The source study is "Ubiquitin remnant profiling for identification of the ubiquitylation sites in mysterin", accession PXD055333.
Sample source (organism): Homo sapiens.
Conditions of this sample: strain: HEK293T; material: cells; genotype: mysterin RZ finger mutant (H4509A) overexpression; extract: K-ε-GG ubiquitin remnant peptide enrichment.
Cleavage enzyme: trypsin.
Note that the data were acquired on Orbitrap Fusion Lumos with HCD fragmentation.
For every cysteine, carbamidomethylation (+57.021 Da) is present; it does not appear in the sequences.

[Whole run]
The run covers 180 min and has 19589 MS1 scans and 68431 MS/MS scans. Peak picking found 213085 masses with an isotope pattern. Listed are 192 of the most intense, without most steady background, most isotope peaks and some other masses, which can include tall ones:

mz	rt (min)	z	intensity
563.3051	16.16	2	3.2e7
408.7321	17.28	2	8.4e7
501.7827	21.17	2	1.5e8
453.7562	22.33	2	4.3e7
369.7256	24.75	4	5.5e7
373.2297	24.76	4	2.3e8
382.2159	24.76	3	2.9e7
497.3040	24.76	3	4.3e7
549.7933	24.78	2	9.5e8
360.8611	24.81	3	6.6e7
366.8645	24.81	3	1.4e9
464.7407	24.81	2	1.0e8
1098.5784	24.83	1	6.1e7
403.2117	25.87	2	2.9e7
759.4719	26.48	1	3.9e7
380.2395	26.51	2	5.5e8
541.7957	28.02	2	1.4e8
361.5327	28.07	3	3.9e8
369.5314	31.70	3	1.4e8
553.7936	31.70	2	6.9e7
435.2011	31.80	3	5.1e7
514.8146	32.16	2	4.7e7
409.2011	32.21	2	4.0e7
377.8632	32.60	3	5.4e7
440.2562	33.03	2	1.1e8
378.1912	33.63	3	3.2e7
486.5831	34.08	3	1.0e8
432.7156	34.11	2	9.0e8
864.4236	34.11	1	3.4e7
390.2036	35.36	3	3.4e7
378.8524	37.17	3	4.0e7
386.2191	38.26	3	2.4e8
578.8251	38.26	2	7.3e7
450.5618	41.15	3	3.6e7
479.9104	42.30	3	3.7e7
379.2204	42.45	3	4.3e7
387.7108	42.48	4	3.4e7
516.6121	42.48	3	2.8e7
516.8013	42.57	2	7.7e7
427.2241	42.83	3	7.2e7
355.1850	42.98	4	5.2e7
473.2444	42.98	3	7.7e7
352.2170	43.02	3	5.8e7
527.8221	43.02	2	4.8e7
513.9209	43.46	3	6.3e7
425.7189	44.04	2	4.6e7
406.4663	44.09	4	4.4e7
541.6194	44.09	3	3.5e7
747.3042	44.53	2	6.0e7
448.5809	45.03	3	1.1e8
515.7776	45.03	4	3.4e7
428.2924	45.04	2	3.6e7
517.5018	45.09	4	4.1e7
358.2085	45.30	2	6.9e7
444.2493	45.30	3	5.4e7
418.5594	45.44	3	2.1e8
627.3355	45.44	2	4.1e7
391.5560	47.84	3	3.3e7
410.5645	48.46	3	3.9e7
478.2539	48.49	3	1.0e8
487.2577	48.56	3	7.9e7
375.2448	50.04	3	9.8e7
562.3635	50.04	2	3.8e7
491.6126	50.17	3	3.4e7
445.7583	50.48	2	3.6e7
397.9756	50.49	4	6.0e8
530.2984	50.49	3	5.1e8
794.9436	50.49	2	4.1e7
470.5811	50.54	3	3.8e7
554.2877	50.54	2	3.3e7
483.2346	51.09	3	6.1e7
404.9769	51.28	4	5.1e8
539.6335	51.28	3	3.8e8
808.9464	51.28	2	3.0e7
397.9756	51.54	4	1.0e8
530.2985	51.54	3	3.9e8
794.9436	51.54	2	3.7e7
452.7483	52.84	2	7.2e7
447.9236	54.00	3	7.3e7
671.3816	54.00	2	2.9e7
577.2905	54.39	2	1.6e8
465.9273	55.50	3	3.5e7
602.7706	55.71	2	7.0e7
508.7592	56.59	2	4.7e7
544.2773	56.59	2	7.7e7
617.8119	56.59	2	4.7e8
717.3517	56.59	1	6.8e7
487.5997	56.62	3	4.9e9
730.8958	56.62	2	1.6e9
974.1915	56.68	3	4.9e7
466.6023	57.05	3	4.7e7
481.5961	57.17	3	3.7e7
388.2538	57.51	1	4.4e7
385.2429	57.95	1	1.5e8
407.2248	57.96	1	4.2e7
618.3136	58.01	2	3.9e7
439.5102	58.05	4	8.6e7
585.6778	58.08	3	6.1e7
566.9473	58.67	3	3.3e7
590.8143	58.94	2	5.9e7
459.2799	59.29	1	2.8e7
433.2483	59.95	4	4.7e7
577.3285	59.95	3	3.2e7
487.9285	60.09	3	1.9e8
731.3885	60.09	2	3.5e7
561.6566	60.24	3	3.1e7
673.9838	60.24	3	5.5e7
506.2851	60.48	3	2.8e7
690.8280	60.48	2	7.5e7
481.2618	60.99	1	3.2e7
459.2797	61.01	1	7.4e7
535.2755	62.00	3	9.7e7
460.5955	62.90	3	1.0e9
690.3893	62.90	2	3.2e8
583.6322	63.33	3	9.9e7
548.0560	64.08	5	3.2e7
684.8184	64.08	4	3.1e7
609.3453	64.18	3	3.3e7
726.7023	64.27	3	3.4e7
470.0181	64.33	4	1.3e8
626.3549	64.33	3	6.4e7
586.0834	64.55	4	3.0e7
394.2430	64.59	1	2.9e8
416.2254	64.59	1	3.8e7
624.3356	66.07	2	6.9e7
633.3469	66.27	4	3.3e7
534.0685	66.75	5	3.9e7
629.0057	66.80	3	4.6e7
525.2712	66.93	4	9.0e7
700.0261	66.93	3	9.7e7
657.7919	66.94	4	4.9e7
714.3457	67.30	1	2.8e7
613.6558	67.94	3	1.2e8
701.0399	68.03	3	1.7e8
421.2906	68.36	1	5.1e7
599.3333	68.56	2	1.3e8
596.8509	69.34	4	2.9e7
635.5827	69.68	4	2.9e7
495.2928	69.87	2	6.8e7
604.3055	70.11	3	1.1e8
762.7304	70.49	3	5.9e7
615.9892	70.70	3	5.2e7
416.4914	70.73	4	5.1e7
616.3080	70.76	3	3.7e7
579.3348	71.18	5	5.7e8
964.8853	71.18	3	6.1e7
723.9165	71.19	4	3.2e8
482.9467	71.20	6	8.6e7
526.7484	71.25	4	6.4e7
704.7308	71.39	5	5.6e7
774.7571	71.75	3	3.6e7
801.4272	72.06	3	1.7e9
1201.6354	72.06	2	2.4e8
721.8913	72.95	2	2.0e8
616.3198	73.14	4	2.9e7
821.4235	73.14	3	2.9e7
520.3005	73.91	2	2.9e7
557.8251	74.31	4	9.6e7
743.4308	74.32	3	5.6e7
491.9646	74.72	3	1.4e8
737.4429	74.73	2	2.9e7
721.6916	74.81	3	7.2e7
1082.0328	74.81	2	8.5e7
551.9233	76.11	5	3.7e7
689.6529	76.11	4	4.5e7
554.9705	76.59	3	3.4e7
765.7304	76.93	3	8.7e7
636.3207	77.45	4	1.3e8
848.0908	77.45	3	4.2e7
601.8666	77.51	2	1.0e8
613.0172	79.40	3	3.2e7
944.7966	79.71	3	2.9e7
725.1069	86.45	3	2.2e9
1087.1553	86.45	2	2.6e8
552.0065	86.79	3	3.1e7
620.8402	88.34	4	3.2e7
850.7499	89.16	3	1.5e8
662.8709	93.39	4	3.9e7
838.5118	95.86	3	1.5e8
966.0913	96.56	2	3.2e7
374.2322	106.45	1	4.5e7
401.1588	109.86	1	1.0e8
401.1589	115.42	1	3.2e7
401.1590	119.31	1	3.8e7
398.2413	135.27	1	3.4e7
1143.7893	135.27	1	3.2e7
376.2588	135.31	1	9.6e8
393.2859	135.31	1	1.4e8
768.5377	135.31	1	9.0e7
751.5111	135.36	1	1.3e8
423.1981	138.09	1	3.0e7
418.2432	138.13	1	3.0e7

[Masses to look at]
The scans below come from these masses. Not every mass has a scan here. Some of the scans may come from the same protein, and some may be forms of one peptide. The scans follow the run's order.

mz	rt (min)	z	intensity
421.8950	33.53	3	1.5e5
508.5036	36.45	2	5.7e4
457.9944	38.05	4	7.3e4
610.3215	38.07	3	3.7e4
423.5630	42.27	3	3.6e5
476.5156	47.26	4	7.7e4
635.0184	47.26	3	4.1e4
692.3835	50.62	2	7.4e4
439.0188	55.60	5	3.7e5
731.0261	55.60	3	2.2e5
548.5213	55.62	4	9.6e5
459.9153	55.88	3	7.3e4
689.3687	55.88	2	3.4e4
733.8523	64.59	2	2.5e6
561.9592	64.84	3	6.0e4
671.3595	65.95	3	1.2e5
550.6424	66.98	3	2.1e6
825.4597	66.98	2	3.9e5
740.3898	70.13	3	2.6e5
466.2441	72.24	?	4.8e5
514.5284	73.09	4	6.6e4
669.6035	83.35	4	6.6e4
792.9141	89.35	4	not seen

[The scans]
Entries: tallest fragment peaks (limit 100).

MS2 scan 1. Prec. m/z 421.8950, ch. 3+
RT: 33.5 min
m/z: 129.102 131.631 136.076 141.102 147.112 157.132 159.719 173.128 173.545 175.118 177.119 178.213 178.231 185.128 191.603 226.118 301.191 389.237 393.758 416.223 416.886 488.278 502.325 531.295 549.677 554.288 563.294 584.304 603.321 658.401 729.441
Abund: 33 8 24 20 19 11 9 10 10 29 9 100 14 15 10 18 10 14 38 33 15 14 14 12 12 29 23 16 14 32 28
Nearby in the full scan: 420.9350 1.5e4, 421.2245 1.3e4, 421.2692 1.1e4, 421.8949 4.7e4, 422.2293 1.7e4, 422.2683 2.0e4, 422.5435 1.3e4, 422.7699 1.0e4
Proposed peptide: no reliable match

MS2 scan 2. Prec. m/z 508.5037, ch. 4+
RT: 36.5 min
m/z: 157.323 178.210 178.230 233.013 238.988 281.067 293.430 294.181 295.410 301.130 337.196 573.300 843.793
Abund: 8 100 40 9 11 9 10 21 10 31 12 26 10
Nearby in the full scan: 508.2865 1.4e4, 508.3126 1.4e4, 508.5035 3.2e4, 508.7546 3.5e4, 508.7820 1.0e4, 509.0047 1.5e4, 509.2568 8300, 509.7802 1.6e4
Proposed peptide: YHPDKNKEPGAEEK[+114.0429]FK, probability 0.30; alternatively YHPDK[+114.0429]NKEPGAEEKFK, probability 0.15; alternatively YHPDKNK[+114.0429]EPGAEEKFK, probability 0.10
Localization is not certain.
Source protein: DnaJ homolog subfamily B member 1 (DNAJB1, P25685), if the peptide is right
Identified fragments (first sequence):
294.181,y_2
301.130,b_2

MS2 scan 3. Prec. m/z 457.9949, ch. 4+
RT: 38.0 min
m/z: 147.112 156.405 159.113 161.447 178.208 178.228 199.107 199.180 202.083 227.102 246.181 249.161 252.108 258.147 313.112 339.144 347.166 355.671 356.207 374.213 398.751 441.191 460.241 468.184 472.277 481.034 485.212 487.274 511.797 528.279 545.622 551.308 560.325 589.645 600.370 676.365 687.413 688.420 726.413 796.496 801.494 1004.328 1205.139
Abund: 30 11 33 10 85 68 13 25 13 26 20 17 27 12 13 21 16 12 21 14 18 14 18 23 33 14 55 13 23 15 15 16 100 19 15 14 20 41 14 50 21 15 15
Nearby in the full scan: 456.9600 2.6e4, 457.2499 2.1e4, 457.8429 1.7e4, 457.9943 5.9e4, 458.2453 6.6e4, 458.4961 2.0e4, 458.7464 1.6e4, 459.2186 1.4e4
Proposed peptide: HNSEK[+114.0429]PPEPVKPEVK, probability 0.99
Source protein: Cysteine and histidine-rich domain-containing protein 1 (CHORDC1, Q9UHD1)
Identified fragments:
147.112,y_1
246.181,y_2
252.108,b_2
339.144,b_3
355.671,b_5++
398.751,y_7++
468.184,b_4
472.277,y_4
511.797,y_9++
551.308,y_10-H2O++
560.325,y_10++
600.370,y_5
796.496,y_7

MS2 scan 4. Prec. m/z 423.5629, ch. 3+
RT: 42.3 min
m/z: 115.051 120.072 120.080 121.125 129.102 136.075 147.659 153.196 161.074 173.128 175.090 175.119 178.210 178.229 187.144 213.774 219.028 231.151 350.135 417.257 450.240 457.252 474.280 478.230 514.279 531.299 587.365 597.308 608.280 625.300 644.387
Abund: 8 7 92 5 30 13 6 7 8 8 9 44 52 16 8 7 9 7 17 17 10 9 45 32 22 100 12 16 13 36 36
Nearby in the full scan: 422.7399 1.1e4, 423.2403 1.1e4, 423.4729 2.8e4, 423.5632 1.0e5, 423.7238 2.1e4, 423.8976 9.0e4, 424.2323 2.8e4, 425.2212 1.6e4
Proposed peptide: KSDFFINK[+114.0429]R, probability 0.99
Source protein: Probable E3 ubiquitin-protein ligase HERC4 (HERC4, Q5GLZ8)
Identified fragments:
120.080,immonium F
175.119,y_1
350.135,internal-SDF
417.257,y_2
478.230,b_4
514.279,y_3-NH3
531.299,y_3
608.280,b_5-NH3
625.300,b_5
644.387,y_4

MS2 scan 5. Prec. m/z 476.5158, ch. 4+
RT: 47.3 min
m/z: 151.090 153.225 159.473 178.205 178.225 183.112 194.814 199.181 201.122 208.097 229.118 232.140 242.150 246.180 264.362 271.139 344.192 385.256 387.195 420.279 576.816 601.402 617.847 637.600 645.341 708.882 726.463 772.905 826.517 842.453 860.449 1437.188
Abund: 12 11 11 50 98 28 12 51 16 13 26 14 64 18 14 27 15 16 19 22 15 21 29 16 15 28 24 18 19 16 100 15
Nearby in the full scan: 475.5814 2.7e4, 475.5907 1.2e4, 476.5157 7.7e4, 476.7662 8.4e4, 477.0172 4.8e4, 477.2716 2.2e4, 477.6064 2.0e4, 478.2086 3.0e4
Proposed peptide: LQVEQAPHSSPGAK[+114.0429]LVK, probability 0.90
Source protein: Guanosine-3',5'-bis(diphosphate) 3'-pyrophosphohydrolase MESH1 (HDDC3, Q8N4P3)
Identified fragments:
242.150,b_2
246.180,y_2
601.402,y_4
617.847,y_11++
708.882,y_13-NH3++
826.517,y_7

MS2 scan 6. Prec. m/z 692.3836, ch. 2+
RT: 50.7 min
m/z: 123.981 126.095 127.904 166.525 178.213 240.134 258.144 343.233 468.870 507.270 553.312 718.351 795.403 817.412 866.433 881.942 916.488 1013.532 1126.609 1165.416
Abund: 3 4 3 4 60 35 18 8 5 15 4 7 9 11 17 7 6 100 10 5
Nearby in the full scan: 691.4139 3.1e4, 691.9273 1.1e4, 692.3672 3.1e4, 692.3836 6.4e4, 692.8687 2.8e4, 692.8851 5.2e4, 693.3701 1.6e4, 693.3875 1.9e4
Proposed peptide: VSALPVVDEK[+114.0429]GR, probability 0.90
Source protein: 5'-AMP-activated protein kinase subunit gamma-1 (PRKAG1, P54619)
Identified fragments:
240.134,b_3-H2O
258.144,b_3
507.270,y_8++
718.351,y_5
817.412,y_6
916.488,y_7
1013.532,y_8
1126.609,y_9

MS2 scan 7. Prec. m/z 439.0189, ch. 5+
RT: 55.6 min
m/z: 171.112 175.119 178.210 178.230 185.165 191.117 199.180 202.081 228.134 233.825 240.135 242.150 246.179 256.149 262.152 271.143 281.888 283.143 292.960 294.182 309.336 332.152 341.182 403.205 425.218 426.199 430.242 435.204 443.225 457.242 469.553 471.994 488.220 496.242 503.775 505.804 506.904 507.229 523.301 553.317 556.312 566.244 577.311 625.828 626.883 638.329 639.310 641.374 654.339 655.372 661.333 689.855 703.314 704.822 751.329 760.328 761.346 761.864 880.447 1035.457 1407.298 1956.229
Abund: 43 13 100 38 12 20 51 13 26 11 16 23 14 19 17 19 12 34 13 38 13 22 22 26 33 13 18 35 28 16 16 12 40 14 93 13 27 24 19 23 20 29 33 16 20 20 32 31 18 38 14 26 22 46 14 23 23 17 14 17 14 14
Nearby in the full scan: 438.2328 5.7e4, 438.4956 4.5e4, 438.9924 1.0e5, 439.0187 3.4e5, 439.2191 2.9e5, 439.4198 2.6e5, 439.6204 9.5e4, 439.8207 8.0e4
Proposed peptide: VAASNIVQMK[+114.0429]DDHDKMFK, probability 0.99
Source protein: Proteasome subunit beta type-2 (PSMB2, P49721)
Identified fragments:
171.112,b_2
242.150,b_3
294.182,y_2
403.205,y_6++
425.218,y_3
426.199,b_5-NH3
443.225,b_5
553.317,y_4
556.312,b_6
639.310,y_9++
655.372,b_7
704.822,y_10++
760.328,y_11-NH3++
1035.457,y_8

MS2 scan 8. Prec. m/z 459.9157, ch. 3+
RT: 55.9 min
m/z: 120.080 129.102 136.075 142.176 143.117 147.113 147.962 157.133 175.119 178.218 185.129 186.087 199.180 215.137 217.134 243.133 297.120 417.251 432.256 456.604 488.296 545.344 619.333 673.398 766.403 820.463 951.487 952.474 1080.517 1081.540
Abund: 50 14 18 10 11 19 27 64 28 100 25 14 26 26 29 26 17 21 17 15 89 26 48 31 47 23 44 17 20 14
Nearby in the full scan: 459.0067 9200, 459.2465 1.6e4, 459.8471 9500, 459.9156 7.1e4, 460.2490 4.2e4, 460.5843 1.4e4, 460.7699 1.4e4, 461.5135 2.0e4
Proposed peptide: ALIEGQFMAK[+114.0429]R, probability 0.99
Source protein: Xylulose kinase (XYLB, O75191)
Identified fragments:
120.080,immonium F
157.133,a_2
175.119,y_1
185.129,b_2
186.087,internal-GQ
215.137,internal-IE-CO
243.133,internal-IE
417.251,y_2
488.296,y_3
619.333,y_4
766.403,y_5
951.487,y_7
1080.517,y_8

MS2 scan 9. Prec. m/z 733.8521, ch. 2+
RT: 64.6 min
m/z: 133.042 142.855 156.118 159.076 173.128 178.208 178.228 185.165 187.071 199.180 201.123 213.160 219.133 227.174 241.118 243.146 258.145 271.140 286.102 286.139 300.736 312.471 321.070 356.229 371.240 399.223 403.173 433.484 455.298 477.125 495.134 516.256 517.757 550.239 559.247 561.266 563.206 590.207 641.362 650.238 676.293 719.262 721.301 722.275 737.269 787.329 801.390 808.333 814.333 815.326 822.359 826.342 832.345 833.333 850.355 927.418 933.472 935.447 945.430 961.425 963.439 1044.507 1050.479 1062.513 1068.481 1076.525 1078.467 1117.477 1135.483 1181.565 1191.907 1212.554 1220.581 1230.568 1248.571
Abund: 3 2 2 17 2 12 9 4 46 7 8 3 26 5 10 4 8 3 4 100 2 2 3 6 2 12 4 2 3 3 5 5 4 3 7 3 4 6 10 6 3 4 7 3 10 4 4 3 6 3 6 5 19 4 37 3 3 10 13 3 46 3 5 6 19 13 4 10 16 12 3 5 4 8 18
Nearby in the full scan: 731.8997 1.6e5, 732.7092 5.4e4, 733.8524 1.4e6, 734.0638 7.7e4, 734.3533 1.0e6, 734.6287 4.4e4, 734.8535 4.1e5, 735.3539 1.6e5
Proposed peptide: DAVIK[+114.0429]CCSSLLS, probability 0.99
Source protein: Vesicle transport protein SFT2A (SFT2D1, Q8WV19)
Identified fragments:
133.042,immonium C(cam)
159.076,a_2
185.165,internal-VI-CO
187.071,b_2
199.180,internal-LL-CO
201.123,y_2-H2O
213.160,internal-VI
219.133,y_2
227.174,internal-LL
258.145,a_3
286.139,b_3
321.070,internal-CC
356.229,internal-IK[+114.0429]
399.223,b_4
403.173,internal-K[+114.0429]C
455.298,internal-VIK[+114.0429]
495.134,internal-CCSS
516.256,internal-IK[+114.0429]C
563.206,internal-K[+114.0429]CC
641.362,b_5
650.238,internal-K[+114.0429]CCS
676.293,internal-IK[+114.0429]CC
801.390,b_6
808.333,y_7-H2O
826.342,y_7
961.425,b_7
1050.479,y_8-H2O
1068.481,y_8
1117.477,b_9-H2O
1135.483,b_9
1181.565,y_9
1220.581,a_10
1230.568,b_10-H2O
1248.571,b_10

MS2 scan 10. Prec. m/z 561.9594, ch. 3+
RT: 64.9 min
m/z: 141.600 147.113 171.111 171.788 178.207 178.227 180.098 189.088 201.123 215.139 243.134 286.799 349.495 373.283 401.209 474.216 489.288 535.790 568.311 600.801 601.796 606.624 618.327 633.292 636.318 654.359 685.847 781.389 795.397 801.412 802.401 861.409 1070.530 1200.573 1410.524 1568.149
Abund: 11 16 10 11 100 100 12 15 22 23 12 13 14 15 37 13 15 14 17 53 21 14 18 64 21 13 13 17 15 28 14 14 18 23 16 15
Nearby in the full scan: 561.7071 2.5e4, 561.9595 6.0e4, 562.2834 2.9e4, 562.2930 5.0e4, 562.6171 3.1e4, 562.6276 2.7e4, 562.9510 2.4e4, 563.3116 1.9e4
Proposed peptide: IEGLAPK[+114.0429]LDPEEMK, probability 0.90
Source protein: Mitochondrial import receptor subunit TOM5 homolog (TOMM5, Q8N4H5)
Identified fragments:
147.113,y_1
215.139,a_2
243.134,b_2
568.311,internal-PK[+114.0429]LD
600.801,y_9++
633.292,y_5
636.318,y_10++
861.409,y_7

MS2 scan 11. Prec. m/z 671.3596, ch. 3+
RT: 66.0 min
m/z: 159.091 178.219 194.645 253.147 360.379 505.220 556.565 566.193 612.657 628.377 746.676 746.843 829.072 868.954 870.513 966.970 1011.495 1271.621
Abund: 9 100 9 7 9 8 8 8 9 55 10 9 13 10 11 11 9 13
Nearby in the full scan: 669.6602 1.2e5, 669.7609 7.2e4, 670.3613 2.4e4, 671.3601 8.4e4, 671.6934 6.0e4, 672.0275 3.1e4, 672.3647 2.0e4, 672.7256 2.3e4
Proposed peptide: KAEPMQWASLELPAAK[+114.0429]K, probability 0.50; alternatively KAEPMQWASLELPAAKK[+114.0429], probability 0.10
Localization is not certain.
Source protein: Cysteine and histidine-rich domain-containing protein 1 (CHORDC1, Q9UHD1), if the peptide is right
Identified fragments (first sequence):
159.091,immonium W
628.377,y_5
870.513,y_7
1271.621,b_11

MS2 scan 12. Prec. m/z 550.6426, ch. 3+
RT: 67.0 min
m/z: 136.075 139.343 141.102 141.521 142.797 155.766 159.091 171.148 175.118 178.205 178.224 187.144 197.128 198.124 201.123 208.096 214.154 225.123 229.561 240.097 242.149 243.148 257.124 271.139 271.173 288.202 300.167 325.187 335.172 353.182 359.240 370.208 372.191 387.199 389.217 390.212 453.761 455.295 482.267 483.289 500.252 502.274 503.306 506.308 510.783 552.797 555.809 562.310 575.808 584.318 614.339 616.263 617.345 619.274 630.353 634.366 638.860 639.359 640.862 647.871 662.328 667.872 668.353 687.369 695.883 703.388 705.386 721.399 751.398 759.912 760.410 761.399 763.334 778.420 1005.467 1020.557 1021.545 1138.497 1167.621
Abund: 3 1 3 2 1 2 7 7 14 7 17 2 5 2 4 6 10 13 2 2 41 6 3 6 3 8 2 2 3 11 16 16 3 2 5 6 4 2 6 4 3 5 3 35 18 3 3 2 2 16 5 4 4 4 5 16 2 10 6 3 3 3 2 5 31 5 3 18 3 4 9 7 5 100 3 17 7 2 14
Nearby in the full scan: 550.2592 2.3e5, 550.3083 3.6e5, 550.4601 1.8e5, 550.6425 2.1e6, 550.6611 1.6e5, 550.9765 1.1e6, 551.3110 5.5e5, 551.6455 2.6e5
Proposed peptide: LQQLFK[+114.0429]GSQFAIR, probability 0.99
Source protein: Mitochondrial import receptor subunit TOM7 homolog (TOMM7, Q9P0U1)
Identified fragments:
175.118,y_1
214.154,a_2
225.123,b_2-NH3
242.149,b_2
257.124,internal-QQ
271.173,y_2-NH3
288.202,y_2
300.167,internal-K[+114.0429]G
353.182,b_3-NH3
359.240,y_3
370.208,b_3
387.199,internal-K[+114.0429]GS
389.217,internal-QLF
390.212,internal-FK[+114.0429]
455.295,a_4
483.289,b_4
502.274,y_8-NH3++
506.308,y_4
510.783,y_8++
575.808,y_9-NH3++
584.318,y_9++
617.345,y_5-NH3
630.353,b_5
634.366,y_5
640.862,y_10++
695.883,y_11-H2O++
703.388,y_6-H2O
721.399,y_6
759.912,y_12-H2O++
760.410,y_7-H2O
761.399,y_7-NH3
778.420,y_7
1020.557,y_8
1167.621,y_9

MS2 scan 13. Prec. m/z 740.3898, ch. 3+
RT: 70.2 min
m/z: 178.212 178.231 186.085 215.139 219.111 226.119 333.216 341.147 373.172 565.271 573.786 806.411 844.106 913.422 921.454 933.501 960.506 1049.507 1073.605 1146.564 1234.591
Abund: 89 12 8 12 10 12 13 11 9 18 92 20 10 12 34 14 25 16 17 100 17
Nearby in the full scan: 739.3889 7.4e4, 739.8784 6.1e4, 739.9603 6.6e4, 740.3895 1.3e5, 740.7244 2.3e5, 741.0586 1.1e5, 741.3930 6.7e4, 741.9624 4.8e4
Proposed peptide: ITK[+114.0429]FLENIPQDSSDAIVSK, probability 0.90
Source protein: TBC1 domain family member 7 (TBC1D7, Q9P0N9)
Identified fragments:
215.139,b_2
226.119,internal-PQ
333.216,y_3
341.147,internal-PQD
565.271,y_11-NH3++
573.786,y_11++
806.411,y_8
921.454,y_9
960.506,b_7
1049.507,y_10
1073.605,b_8
1146.564,y_11

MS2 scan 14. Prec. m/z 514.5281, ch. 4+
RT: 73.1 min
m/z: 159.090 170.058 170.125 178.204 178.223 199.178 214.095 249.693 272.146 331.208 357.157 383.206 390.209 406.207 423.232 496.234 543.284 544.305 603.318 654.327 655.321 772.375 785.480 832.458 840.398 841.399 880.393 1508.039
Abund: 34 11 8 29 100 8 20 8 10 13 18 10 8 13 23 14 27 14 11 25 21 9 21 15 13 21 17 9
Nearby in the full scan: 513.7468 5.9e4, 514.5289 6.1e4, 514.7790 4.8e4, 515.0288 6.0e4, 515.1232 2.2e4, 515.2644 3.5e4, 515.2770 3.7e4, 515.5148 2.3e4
Proposed peptide: K[+114.0429]KPSLDDLKELMPDVGR, probability 0.25; alternatively KKPSLDDLK[+114.0429]ELMPDVGR, probability 0.20; alternatively KK[+114.0429]PSLDDLKELMPDVGR, probability 0.10
Localization is not certain.
Source protein: Probable E3 ubiquitin-protein ligase HERC4 (HERC4, Q5GLZ8), if the peptide is right
Identified fragments (first sequence):
272.146,y_5++
331.208,y_3
543.284,y_5

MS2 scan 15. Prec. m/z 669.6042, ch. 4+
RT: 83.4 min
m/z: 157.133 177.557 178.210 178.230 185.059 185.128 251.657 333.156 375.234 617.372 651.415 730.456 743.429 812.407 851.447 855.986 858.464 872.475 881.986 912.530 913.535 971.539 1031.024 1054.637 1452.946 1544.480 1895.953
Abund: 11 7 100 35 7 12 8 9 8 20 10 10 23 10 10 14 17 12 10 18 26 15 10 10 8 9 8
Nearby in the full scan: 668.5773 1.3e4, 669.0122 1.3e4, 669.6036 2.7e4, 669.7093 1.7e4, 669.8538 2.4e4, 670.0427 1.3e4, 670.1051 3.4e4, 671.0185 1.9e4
Proposed peptide: FGQLGLNDENDRYVPNLLK[+114.0429]SLR, probability 0.60
Source protein: Probable E3 ubiquitin-protein ligase HERC4 (HERC4, Q5GLZ8), if the peptide is right
Identified fragments:
333.156,b_3
375.234,y_3
617.372,y_4
730.456,y_5
1054.637,y_8

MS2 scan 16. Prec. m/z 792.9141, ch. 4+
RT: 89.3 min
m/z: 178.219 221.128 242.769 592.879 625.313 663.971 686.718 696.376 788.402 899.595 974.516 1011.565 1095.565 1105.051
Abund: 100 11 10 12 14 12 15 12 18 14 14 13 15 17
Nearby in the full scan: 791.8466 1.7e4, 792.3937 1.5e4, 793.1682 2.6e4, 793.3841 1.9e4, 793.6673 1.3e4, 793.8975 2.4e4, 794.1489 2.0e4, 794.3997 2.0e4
Proposed peptide: no peptide assigned

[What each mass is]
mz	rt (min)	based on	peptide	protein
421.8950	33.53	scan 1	unlabelled	-
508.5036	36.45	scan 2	YHPDKNKEPGAEEK[+114.0429]FK (only a guess)	DNAJB1, if the peptide is right
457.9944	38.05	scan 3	HNSEK[+114.0429]PPEPVKPEVK	CHORDC1
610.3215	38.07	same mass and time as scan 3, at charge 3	HNSEK[+114.0429]PPEPVKPEVK	CHORDC1
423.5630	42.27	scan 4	KSDFFINK[+114.0429]R	HERC4
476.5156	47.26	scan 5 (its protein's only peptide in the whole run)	LQVEQAPHSSPGAK[+114.0429]LVK	HDDC3 (rests on one peptide)
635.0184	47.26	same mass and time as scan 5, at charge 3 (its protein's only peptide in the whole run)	LQVEQAPHSSPGAK[+114.0429]LVK	HDDC3 (rests on one peptide)
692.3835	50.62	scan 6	VSALPVVDEK[+114.0429]GR	PRKAG1
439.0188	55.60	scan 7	VAASNIVQMK[+114.0429]DDHDKMFK	PSMB2
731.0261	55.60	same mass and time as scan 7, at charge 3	VAASNIVQMK[+114.0429]DDHDKMFK	PSMB2
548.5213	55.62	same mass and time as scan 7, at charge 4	VAASNIVQMK[+114.0429]DDHDKMFK	PSMB2
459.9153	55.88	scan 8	ALIEGQFMAK[+114.0429]R	XYLB
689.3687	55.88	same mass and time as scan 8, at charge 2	ALIEGQFMAK[+114.0429]R	XYLB
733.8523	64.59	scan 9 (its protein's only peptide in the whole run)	DAVIK[+114.0429]CCSSLLS	SFT2D1 (rests on one peptide)
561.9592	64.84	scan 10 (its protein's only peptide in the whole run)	IEGLAPK[+114.0429]LDPEEMK	TOMM5 (rests on one peptide)
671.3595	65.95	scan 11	KAEPMQWASLELPAAK[+114.0429]K (only a guess)	CHORDC1, if the peptide is right
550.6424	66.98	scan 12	LQQLFK[+114.0429]GSQFAIR	TOMM7
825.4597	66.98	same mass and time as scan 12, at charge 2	LQQLFK[+114.0429]GSQFAIR	TOMM7
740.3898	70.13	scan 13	ITK[+114.0429]FLENIPQDSSDAIVSK	TBC1D7
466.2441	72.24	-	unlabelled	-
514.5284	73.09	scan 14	K[+114.0429]KPSLDDLKELMPDVGR (only a guess)	HERC4, if the peptide is right
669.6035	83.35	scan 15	FGQLGLNDENDRYVPNLLK[+114.0429]SLR (uncertain)	HERC4, if the peptide is right
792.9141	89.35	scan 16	unlabelled	-